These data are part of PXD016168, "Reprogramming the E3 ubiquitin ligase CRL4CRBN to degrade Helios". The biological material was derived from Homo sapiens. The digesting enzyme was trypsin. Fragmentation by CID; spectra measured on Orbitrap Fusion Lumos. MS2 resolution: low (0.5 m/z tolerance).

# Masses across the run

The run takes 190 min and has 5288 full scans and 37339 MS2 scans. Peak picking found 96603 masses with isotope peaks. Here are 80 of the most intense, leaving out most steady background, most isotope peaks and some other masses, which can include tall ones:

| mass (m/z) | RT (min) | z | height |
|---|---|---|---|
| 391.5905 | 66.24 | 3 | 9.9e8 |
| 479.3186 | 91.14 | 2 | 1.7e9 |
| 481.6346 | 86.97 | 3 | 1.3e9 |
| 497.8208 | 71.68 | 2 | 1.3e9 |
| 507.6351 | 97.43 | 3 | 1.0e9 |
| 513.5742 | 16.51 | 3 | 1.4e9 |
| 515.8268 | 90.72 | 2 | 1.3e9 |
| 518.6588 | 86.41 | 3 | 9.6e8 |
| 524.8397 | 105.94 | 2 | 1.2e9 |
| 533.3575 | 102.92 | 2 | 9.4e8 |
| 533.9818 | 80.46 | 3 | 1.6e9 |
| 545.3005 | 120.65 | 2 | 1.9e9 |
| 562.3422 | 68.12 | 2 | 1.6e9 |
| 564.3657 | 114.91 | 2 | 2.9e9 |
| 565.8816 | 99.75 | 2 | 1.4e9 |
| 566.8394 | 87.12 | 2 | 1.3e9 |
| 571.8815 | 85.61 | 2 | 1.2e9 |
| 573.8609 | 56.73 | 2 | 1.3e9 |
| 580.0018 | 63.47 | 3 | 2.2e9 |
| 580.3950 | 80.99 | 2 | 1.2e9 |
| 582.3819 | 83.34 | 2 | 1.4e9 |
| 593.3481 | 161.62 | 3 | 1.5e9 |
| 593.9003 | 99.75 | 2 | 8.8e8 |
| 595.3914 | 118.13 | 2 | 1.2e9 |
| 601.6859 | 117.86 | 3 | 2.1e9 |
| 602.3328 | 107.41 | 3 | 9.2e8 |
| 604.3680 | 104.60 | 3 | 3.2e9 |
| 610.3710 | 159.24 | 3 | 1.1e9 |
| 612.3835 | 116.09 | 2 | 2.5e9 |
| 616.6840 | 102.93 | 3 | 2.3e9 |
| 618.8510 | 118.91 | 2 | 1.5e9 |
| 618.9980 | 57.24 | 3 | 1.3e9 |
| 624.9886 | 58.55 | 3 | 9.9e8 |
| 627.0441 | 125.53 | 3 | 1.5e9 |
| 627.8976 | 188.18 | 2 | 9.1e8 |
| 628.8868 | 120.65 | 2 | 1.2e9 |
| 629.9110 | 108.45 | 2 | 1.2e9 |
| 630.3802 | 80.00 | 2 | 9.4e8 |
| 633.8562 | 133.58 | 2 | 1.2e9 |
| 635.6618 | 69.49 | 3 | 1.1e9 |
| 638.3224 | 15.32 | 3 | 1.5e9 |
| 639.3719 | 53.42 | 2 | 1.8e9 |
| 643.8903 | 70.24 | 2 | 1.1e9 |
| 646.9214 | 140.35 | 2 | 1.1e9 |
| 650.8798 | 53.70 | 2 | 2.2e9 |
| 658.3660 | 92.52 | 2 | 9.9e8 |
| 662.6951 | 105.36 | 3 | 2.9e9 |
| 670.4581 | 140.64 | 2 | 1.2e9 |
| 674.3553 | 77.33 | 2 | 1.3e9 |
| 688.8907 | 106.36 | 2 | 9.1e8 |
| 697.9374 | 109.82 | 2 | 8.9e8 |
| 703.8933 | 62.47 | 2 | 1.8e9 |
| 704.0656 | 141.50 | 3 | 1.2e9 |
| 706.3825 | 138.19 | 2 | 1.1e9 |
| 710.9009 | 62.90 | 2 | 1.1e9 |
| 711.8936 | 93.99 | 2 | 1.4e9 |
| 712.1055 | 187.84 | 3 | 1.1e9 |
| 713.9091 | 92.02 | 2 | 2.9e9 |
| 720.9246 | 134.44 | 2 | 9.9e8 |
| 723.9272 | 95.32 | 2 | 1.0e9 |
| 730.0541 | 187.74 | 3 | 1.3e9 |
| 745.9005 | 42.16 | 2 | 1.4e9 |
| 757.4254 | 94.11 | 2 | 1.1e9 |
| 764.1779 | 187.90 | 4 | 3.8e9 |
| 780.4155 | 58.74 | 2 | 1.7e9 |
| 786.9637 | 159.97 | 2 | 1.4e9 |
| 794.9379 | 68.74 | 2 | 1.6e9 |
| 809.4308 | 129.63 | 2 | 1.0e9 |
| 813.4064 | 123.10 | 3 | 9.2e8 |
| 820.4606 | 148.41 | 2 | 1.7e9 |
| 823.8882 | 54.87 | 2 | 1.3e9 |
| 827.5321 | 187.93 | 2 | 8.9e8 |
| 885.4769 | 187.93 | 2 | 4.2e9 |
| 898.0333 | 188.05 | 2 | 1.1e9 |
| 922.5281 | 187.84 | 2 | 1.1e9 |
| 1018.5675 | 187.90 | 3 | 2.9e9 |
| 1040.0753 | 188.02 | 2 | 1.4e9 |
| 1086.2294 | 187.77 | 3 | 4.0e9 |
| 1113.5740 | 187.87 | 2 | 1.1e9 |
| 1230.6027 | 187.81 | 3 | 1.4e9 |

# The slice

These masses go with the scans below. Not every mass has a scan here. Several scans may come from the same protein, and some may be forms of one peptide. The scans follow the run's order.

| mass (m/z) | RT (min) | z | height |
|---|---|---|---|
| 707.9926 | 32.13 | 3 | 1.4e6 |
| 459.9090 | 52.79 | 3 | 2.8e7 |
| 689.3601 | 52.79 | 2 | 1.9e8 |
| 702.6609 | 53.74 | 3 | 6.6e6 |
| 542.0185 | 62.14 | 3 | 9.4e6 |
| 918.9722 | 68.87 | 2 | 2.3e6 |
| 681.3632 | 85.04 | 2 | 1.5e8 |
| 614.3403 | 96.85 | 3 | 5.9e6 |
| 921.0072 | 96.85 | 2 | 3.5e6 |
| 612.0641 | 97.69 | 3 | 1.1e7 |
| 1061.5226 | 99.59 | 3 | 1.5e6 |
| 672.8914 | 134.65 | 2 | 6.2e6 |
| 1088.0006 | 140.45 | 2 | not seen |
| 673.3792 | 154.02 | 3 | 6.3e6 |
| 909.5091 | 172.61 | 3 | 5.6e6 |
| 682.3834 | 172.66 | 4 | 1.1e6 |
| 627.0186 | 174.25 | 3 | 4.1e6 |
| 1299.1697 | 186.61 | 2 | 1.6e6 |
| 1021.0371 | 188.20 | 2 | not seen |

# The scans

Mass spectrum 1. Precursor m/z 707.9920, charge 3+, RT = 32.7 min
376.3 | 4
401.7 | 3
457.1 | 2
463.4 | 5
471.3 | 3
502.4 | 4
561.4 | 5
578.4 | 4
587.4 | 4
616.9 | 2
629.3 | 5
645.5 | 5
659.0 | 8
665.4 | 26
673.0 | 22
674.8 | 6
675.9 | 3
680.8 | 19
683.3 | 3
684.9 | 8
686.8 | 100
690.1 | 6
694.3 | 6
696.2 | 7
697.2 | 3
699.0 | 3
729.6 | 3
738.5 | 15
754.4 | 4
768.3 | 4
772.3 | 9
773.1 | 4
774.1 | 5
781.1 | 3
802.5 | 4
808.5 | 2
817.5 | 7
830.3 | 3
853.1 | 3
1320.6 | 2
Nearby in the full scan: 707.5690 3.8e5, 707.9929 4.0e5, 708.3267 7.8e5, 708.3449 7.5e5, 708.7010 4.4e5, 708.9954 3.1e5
Assignment: (+229.16)-DFM(+15.99)DYM(+15.99)GAQHSDSK(+229.16)
Match confidence: probable
From: Ribosomal oxygenase 1 (RIOX1, Q9H6W3)
Ion assignments: y1 at 376.3, y5²⁺ at 401.7, y2 at 463.4, y3 at 578.4, y4 at 665.4, y10²⁺ at 684.9, b4 at 754.4, y5 at 802.5, b12²⁺ at 830.3, b9 at 1320.6

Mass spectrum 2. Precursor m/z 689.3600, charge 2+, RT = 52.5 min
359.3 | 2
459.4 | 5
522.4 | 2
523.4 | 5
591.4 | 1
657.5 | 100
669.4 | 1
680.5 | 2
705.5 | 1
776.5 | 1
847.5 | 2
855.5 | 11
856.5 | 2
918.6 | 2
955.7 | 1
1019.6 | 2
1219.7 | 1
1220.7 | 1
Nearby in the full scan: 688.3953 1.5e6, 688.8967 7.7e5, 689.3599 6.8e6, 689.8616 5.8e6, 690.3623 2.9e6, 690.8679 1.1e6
Assignment: (+229.16)-EYFADM(+15.99)K(+229.16)
Match confidence: probable
From: DNA topoisomerase 2-alpha (TOP2A, P11388)
Ion assignments: b2 at 522.4, y2 at 523.4, b3 at 669.4, p-H2O²⁺ at 680.5, b5 at 855.5

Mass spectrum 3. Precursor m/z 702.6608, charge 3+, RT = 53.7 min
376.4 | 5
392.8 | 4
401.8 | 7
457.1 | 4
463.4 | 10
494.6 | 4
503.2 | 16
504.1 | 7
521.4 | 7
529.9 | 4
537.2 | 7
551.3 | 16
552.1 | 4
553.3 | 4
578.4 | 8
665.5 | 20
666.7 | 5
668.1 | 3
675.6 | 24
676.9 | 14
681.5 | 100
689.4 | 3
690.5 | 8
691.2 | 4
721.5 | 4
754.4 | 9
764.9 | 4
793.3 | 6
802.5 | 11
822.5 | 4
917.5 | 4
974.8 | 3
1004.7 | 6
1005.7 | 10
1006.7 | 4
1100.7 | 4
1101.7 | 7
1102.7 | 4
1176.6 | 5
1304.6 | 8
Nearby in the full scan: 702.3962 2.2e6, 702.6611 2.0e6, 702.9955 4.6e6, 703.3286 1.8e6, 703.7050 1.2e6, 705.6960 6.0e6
Against scan 1, the neutral mass is about 15.99 Da lighter. Recurring here: scan 1's b4, y1, y2, y3, y4, y5 and y5²⁺. Moved by the same mass, divided by the ion's charge: that scan's b9 to 1304.6, b12²⁺ to 822.5, y10²⁺ to 676.9.
Assignment: (+229.16)-DFM(+15.99)DYMGAQHSDSK(+229.16)
Match confidence: secure
From: Ribosomal oxygenase 1 (RIOX1, Q9H6W3)
Ion assignments: y1 at 376.4, y5²⁺ at 401.8, y2 at 463.4, y8²⁺ at 529.9, y3 at 578.4, y4 at 665.5, y10²⁺ at 676.9, b10²⁺ at 721.5, b4 at 754.4, b11²⁺ at 764.9, y5 at 802.5, b12²⁺ at 822.5, b5 at 917.5, b8 at 1176.6, b9 at 1304.6

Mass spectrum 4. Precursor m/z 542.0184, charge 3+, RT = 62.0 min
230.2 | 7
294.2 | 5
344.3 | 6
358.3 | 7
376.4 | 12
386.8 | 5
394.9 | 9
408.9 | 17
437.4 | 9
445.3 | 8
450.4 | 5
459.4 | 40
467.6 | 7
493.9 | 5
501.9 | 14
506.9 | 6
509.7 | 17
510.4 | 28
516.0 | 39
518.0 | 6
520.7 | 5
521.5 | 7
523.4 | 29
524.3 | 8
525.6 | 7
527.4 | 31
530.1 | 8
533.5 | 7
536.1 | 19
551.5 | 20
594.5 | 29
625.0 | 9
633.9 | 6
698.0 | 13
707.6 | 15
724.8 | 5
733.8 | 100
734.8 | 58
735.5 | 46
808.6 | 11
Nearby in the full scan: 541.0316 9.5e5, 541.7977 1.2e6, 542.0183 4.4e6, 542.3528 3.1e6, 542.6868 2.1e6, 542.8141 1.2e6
Assignment: (+229.16)-K(+229.16)QTTLAFK(+229.16)
Match confidence: secure
From: DNA topoisomerase 2-alpha (TOP2A, P11388)
Ion assignments: b1²⁺ at 294.2, y1 at 376.4, b3²⁺ at 408.9, b4-H2O²⁺ at 450.4, b4²⁺ at 459.4, b5-H2O²⁺ at 506.9, y7-H2O²⁺ at 510.4, b5²⁺ at 516.0, y2 at 523.4, y2 13C at 524.3, p-H2O³⁺ at 536.1, b6²⁺ at 551.5, y3 at 594.5, b7²⁺ at 625.0, y4 at 707.6, y5 at 808.6

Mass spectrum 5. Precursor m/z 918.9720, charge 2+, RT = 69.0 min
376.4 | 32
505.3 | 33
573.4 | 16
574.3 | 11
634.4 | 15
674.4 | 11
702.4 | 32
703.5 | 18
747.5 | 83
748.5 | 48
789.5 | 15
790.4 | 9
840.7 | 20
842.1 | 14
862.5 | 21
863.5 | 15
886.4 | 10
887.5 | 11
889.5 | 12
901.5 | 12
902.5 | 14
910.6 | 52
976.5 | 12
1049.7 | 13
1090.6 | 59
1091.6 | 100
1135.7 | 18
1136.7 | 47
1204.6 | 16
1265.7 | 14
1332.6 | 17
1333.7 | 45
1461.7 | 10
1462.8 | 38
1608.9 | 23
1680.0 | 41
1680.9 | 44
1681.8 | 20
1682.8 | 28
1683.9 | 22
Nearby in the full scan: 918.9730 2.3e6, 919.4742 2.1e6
Assignment: (+229.16)-SQQESWDLEEK(+229.16)
Match confidence: secure
From: Centromere protein H (CENPH, Q9H3R5)
Ion assignments: y1 at 376.4, y2 at 505.3, b3 at 573.4, y3 at 634.4, a4 at 674.4, b4 at 702.4, b4 13C at 703.5, y4 at 747.5, y4 13C at 748.5, b5 at 789.5, b5 13C at 790.4, y5 at 862.5, y5 13C at 863.5, b7 at 1090.6, y7 at 1135.7, b9 at 1332.6, b10 at 1461.7

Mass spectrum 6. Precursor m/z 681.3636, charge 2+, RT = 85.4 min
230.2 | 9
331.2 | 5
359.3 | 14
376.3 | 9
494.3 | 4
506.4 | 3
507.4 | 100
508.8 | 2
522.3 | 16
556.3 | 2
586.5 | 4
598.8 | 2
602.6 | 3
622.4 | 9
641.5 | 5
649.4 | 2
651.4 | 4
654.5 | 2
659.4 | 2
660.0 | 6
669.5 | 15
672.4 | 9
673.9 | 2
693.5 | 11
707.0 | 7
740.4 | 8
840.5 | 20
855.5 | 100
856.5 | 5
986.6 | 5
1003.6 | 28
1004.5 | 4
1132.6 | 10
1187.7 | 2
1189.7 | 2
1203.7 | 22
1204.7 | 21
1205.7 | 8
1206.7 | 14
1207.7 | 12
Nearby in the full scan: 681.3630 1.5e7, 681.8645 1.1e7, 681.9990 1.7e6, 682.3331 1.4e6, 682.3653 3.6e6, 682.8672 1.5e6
Against scan 2, this peptide measures about 15.99 Da lighter. The peaks in common include scan 2's b2, b3 and b5. Moved by the same mass: that scan's y2 to 507.4.
Assignment: (+229.16)-EYFADMK(+229.16)
Match confidence: secure
From: DNA topoisomerase 2-alpha (TOP2A, P11388)
Ion assignments: a1 at 331.2, b1 at 359.3, y1 at 376.3, a2 at 494.3, y2 at 507.4, b2 at 522.3, y3 at 622.4, a3 at 641.5, b3-H2O at 651.4, b3 at 669.5, p-H2O²⁺ at 672.4, y4 at 693.5, b4 at 740.4, y5 at 840.5, b5 at 855.5, b5 13C at 856.5, y6 at 1003.6, y6 13C at 1004.5

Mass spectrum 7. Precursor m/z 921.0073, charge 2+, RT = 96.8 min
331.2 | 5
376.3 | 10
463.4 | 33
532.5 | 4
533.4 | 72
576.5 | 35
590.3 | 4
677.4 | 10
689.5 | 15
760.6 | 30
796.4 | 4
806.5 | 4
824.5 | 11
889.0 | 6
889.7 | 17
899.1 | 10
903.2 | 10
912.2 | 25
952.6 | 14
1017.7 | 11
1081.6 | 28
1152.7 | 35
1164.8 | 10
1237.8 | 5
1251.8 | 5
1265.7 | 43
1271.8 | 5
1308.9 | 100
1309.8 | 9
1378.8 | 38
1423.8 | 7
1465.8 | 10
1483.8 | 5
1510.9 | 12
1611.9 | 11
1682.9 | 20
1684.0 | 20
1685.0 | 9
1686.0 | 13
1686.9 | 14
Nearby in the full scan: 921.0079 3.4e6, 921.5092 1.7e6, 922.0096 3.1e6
Assignment: (+229.16)-TSDGSFQEAIISK(+229.16)
Match confidence: secure
From: AT-rich interactive domain-containing protein 4A (ARID4A, P29374)
Ion assignments: b1 at 331.2, y1 at 376.3, y2 at 463.4, b3 at 533.4, y3 at 576.5, b4 at 590.3, b5 at 677.4, y4 at 689.5, y5 at 760.6, a6 at 796.4, b6-H2O at 806.5, b6 at 824.5, y6 at 889.7, p-H2O²⁺ at 912.2, b7 at 952.6, y7 at 1017.7, b8 at 1081.6, b9 at 1152.7, y8 at 1164.8, a10 at 1237.8, y9 at 1251.8, b10 at 1265.7, y10 at 1308.9, y10 13C at 1309.8, b11 at 1378.8, y11 at 1423.8, b12 at 1465.8, y12 at 1510.9

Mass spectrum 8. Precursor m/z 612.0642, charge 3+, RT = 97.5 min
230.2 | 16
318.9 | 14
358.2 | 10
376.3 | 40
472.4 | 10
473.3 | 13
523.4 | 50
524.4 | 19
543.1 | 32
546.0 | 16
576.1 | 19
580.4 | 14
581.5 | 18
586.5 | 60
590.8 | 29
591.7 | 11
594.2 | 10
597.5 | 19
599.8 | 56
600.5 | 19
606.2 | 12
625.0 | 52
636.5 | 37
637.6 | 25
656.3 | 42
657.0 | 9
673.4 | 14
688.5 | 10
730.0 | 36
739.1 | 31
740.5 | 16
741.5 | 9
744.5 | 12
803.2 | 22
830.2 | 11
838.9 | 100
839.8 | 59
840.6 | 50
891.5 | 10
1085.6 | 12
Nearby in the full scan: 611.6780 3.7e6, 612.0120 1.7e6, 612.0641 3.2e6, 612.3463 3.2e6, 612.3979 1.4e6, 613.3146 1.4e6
Assignment: (+229.16)-QTTLAFK(+229.16)PIK(+229.16)
Match confidence: secure
From: DNA topoisomerase 2-alpha (TOP2A, P11388)
Ion assignments: b2²⁺ at 230.2, b1 at 358.2, y1 at 376.3, y2-NH3 or y4²⁺ at 472.4, y5²⁺ at 546.0, y6²⁺ at 581.5, y3 at 586.5, p-H2O³⁺ at 606.2, b7²⁺ at 625.0, b4 or b8²⁺ at 673.4, y8²⁺ at 688.5, b9²⁺ at 730.0, y9²⁺ at 739.1, b5 at 744.5, b6 at 891.5

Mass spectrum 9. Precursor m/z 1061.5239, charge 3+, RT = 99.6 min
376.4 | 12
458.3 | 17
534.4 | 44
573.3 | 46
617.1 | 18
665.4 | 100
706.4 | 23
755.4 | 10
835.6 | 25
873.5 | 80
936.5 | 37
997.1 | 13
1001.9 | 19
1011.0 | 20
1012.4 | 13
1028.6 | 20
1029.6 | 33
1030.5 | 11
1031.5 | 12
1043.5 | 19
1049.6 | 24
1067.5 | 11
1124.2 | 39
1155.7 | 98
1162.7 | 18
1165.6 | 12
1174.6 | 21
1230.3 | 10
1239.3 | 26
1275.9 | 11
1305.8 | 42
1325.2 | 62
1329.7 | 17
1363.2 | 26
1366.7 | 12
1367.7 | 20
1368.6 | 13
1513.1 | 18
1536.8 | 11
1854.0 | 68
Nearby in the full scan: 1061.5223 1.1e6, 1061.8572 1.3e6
Assignment: (+229.16)-LDDANDAGGRN(+0.98)STEC(+57.02)TLILTEGDSAK(+229.16)
Match confidence: probable
From: DNA topoisomerase 2-alpha (TOP2A, P11388)
Ion assignments: y1 at 376.4, b2 at 458.3, y3 at 534.4, b3 at 573.3, b11²⁺ at 665.4, y5 at 706.4, y6 at 835.6, b6 at 873.5, y7 at 936.5, b17²⁺ at 1011.0, y8-H2O at 1031.5, y8 at 1049.6, b18²⁺ at 1067.5, b19²⁺ at 1124.2, y20²⁺ at 1155.7, y9 at 1162.7, b20-H2O²⁺ at 1165.6, b20²⁺ at 1174.6, b21-H2O²⁺ at 1230.3, b21²⁺ at 1239.3, y10 at 1275.9, y23²⁺ at 1305.8, b23²⁺ at 1325.2, b11 at 1329.7, y24²⁺ at 1363.2, y12 at 1536.8, y15 at 1854.0

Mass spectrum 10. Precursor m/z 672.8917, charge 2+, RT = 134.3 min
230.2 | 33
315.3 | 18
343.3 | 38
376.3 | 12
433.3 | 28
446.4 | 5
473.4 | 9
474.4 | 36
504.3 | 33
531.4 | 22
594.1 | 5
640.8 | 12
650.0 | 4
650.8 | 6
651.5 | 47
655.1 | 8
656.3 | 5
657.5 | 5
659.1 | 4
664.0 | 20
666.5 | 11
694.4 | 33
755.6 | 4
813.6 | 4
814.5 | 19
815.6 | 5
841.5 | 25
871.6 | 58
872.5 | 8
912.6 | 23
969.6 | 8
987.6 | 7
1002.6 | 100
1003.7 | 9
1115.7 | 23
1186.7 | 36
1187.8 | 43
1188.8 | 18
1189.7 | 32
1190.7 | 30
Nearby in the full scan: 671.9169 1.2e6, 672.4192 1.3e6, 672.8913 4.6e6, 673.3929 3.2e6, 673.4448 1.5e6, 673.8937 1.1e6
Assignment: (+229.16)-IMGYFAGK(+229.16)
Match confidence: secure
From: OCIA domain-containing protein 1 (OCIAD1, Q9NX40)
Ion assignments: a1 at 315.3, b1 at 343.3, y1 at 376.3, y2 at 433.3, a2 at 446.4, b2 at 474.4, y3 at 504.3, b3 at 531.4, y4 at 651.5, p-H2O²⁺ at 664.0, a4 at 666.5, b4 at 694.4, a5 at 813.6, y5 at 814.5, y5 13C at 815.6, b5 at 841.5, y6 at 871.6, y6 13C at 872.5, b6 at 912.6, b7 at 969.6, y7 at 1002.6, y7 13C at 1003.7

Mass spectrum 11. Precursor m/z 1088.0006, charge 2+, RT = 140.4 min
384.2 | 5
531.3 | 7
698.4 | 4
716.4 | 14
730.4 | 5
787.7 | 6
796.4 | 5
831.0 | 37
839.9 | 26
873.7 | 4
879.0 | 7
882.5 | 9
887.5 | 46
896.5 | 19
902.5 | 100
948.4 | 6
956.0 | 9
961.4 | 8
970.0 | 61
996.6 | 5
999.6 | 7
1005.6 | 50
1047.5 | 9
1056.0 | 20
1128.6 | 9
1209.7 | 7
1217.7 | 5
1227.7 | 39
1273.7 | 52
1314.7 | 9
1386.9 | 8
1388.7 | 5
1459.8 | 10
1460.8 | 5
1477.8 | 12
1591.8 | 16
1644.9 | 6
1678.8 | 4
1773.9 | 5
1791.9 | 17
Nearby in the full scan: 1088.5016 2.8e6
Assignment: (+229.16)-FSHDADPEVSYNSIFAM(+15.99)
Match confidence: secure
From: 26S proteasome non-ATPase regulatory subunit 2 (PSMD2, Q13200)
Ion assignments: y3 at 384.2, b4 at 716.4, b12²⁺ at 796.4, b13-H2O²⁺ at 831.0, b13²⁺ at 839.9, b14-H2O²⁺ at 887.5, b14²⁺ at 896.5, b6 at 902.5, y8 at 948.4, b15²⁺ at 970.0, b7 at 999.6, b16²⁺ at 1005.6, y9 at 1047.5, b8 at 1128.6, b9-H2O at 1209.7, b9 at 1227.7, y11 at 1273.7, b10 at 1314.7, y12 at 1388.7, y13 or b11-H2O at 1459.8, b11 at 1477.8, b12 at 1591.8, b13 at 1678.8, b14-H2O at 1773.9, b14 at 1791.9

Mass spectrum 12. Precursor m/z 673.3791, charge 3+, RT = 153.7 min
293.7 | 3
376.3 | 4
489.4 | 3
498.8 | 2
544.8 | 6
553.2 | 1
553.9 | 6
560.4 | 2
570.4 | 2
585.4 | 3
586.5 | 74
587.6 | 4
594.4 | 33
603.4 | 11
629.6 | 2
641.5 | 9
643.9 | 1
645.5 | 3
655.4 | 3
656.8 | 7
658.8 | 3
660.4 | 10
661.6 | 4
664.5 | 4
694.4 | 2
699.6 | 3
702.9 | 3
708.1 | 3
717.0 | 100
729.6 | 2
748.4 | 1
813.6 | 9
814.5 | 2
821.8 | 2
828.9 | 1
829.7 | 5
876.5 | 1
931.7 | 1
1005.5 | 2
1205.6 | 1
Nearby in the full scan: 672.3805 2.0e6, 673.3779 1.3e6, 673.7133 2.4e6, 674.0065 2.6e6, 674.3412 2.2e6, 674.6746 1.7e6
Assignment: (+229.16)-FDSPAEETVNIPLK(+229.16)
Match confidence: secure
From: AT-rich interactive domain-containing protein 4A (ARID4A, P29374)
Ion assignments: y3²⁺ at 293.7, y1 at 376.3, y2 at 489.4, b8-H2O²⁺ at 544.8, b8²⁺ at 553.9, y3 at 586.5, y3 13C at 587.6, b9-H2O²⁺ at 594.4, b9²⁺ at 603.4, b10²⁺ at 660.4, y4 at 699.6, b11-H2O²⁺ at 708.1, b11²⁺ at 717.0, y5 at 813.6, y5 13C at 814.5, b6 at 876.5, b7 at 1005.5, b9 at 1205.6

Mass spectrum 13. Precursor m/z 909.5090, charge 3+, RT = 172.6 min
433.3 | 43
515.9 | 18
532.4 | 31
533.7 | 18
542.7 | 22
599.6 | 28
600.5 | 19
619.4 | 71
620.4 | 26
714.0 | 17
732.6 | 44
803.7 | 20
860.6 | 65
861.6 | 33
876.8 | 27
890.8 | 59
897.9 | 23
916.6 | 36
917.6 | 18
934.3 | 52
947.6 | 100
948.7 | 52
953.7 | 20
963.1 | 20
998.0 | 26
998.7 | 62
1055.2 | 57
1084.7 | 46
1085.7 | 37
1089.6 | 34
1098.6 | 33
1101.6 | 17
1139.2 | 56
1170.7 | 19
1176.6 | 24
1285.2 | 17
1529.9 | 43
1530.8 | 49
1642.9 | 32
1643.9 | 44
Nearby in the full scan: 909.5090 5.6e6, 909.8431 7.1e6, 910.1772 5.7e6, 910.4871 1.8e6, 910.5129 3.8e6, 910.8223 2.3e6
Assignment: (+229.16)-GLSLGGSDGGASILDLHSGALSVGK(+229.16)
Match confidence: secure
From: 2-oxoglutarate and iron-dependent oxygenase domain-containing protein 3 (OGFOD3, Q6PK18)
Ion assignments: y2 at 433.3, b10²⁺ at 515.9, y3 at 532.4, y14³⁺ or y9²⁺ at 542.7, y10²⁺ at 599.6, y4 at 619.4, y4 13C at 620.4, y5 at 732.6, y6 at 803.7, y7 at 860.6, y7 13C at 861.6, b17²⁺ at 890.8, b8 at 916.6, b8 13C at 917.6, b18²⁺ at 934.3, y8 at 947.6, y8 13C at 948.7, b19-H2O²⁺ at 953.7, b20²⁺ or y19-H2O²⁺ at 998.0, y9 at 1084.7, y9 13C at 1085.7, b22²⁺ at 1098.6, b11 at 1101.6, b12-H2O at 1170.7, b24²⁺ at 1176.6, b15 at 1529.9, b15 13C at 1530.8, b16 at 1642.9

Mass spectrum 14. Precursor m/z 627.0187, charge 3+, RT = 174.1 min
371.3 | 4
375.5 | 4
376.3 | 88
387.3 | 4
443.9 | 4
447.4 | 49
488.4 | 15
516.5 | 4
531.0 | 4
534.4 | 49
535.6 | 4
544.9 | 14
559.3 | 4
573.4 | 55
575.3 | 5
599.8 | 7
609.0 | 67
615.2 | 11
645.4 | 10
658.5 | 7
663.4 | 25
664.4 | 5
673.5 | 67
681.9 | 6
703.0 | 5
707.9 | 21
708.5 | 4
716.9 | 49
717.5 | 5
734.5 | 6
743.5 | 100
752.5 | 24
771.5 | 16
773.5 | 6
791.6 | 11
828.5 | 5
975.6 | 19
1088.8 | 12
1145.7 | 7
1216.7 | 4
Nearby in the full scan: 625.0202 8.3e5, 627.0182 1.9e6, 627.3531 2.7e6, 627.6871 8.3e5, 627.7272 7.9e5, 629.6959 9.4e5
Assignment: (+229.16)-EWLLGM(+15.99)LGAESAK(+229.16)
Match confidence: secure
From: DNA topoisomerase 2-alpha (TOP2A, P11388)
Ion assignments: y1 at 376.3, y6-H2O²⁺ at 387.3, y7-H2O²⁺ at 443.9, y2 at 447.4, b6²⁺ at 488.4, y3-H2O at 516.5, y3 at 534.4, y3 13C at 535.6, b7²⁺ at 544.9, b8²⁺ at 573.4, b9-H2O²⁺ at 599.8, b9²⁺ at 609.0, y4-H2O at 645.4, b3 at 658.5, y4 at 663.4, b10²⁺ at 673.5, b11-H2O²⁺ at 707.9, b11²⁺ at 716.9, y5 at 734.5, b12-H2O²⁺ or a4 at 743.5, b4 at 771.5, y6-H2O at 773.5, y6 at 791.6, b5 at 828.5, b6 at 975.6, b7 at 1088.8, b8 at 1145.7, b9 at 1216.7

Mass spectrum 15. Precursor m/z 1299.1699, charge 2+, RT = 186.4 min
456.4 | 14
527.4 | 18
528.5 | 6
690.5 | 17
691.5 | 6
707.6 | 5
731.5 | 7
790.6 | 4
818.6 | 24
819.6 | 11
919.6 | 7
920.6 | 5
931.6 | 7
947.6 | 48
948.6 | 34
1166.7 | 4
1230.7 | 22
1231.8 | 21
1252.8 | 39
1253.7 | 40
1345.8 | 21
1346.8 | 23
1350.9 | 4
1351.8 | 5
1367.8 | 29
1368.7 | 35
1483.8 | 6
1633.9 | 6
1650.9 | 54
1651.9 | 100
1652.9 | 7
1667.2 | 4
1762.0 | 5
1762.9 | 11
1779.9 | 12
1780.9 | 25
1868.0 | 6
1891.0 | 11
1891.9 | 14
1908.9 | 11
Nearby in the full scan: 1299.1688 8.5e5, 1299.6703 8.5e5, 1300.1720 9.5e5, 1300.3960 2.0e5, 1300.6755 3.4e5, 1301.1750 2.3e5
Assignment: (+229.16)-LIAYQEPADDSSFSLSQEVLR
Match confidence: probable
From: Stimulator of interferon genes protein (STING1, Q86WV6)
Ion assignments: b2 at 456.4, b3 at 527.4, b3 13C at 528.5, b4 at 690.5, b4 13C at 691.5, y6 at 731.5, a5 at 790.6, b5 at 818.6, b5 13C at 819.6, a6 at 919.6, y8 at 931.6, b6 at 947.6, b6 13C at 948.6, b9 at 1230.7, b9 13C at 1231.8, y11 at 1252.8, b10 at 1345.8, y12-NH3 at 1350.9, y12 at 1367.8, y15-NH3 at 1633.9, y15 at 1650.9, y16-H2O at 1762.0, y16-NH3 at 1762.9, y16 at 1779.9, y17-NH3 at 1891.0, y17-NH3 13C at 1891.9

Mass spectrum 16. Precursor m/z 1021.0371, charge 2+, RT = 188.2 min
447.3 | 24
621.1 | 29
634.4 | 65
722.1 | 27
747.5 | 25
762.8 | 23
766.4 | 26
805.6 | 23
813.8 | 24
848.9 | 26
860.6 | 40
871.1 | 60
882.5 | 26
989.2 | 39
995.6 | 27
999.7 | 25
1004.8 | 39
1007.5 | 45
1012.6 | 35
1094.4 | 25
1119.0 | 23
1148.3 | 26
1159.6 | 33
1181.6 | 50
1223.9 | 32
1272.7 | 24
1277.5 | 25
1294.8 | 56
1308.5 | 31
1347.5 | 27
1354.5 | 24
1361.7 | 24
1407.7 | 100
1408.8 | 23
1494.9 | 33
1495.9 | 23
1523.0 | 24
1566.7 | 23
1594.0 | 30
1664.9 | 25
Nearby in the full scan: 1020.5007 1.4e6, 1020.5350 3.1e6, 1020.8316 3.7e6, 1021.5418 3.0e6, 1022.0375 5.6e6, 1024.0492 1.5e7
Assignment: (+229.16)-FAADIISVLAMTMSGER
Match confidence: secure
From: 26S proteasome non-ATPase regulatory subunit 2 (PSMD2, Q13200)
Ion assignments: b4 at 634.4, b5 at 747.5, b6 at 860.6, y8 at 882.5, y9 at 995.6, b9 at 1159.6, y11 at 1181.6, y12 at 1294.8, y13 at 1407.7, y13 13C at 1408.8, y14 at 1523.0, y15 or b13 at 1594.0, y16 at 1664.9

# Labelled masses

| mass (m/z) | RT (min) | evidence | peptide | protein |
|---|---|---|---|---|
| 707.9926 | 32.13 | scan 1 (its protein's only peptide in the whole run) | (+229.16)-DFM(+15.99)DYM(+15.99)GAQHSDSK(+229.16) | RIOX1 (rests on one peptide) |
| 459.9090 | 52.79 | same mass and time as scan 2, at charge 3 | (+229.16)-EYFADM(+15.99)K(+229.16) | TOP2A |
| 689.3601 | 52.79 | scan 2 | (+229.16)-EYFADM(+15.99)K(+229.16) | TOP2A |
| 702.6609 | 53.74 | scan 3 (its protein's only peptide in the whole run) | (+229.16)-DFM(+15.99)DYMGAQHSDSK(+229.16) | RIOX1 (rests on one peptide) |
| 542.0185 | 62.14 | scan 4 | (+229.16)-K(+229.16)QTTLAFK(+229.16) | TOP2A |
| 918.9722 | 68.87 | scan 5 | (+229.16)-SQQESWDLEEK(+229.16) | CENPH |
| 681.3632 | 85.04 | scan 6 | (+229.16)-EYFADMK(+229.16) | TOP2A |
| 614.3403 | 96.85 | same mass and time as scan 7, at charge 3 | (+229.16)-TSDGSFQEAIISK(+229.16) | ARID4A |
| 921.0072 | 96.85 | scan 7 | (+229.16)-TSDGSFQEAIISK(+229.16) | ARID4A |
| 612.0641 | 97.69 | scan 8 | (+229.16)-QTTLAFK(+229.16)PIK(+229.16) | TOP2A |
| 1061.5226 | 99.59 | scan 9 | (+229.16)-LDDANDAGGRN(+0.98)STEC(+57.02)TLILTEGDSAK(+229.16) | TOP2A |
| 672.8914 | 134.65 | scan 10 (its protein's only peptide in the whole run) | (+229.16)-IMGYFAGK(+229.16) | OCIAD1 (rests on one peptide) |
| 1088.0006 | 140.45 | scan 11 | (+229.16)-FSHDADPEVSYNSIFAM(+15.99) | PSMD2 |
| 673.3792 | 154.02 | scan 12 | (+229.16)-FDSPAEETVNIPLK(+229.16) | ARID4A |
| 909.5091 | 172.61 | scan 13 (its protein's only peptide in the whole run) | (+229.16)-GLSLGGSDGGASILDLHSGALSVGK(+229.16) | OGFOD3 (rests on one peptide) |
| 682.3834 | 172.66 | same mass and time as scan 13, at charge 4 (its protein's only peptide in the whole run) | (+229.16)-GLSLGGSDGGASILDLHSGALSVGK(+229.16) | OGFOD3 (rests on one peptide) |
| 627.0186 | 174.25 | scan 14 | (+229.16)-EWLLGM(+15.99)LGAESAK(+229.16) | TOP2A |
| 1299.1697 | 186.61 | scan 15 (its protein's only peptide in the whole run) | (+229.16)-LIAYQEPADDSSFSLSQEVLR | STING1 (rests on one peptide) |
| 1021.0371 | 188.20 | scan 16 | (+229.16)-FAADIISVLAMTMSGER | PSMD2 |

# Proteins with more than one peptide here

- Scans 2, 4, 6, 8, 9 and 14: 5 peptides of DNA topoisomerase 2-alpha (TOP2A, P11388). These scans cover residues 441-466, 626-632, 1035-1047 and 1276-1286 of its 1531 residues.
- Scans 7 and 12: 2 peptides of AT-rich interactive domain-containing protein 4A (ARID4A, P29374). These scans cover residues 70-82 and 930-943 of its 1257 residues.
- Scans 11 and 16: 2 peptides of 26S proteasome non-ATPase regulatory subunit 2 (PSMD2, Q13200). These scans cover residues 121-137 and 713-729 of its 908 residues.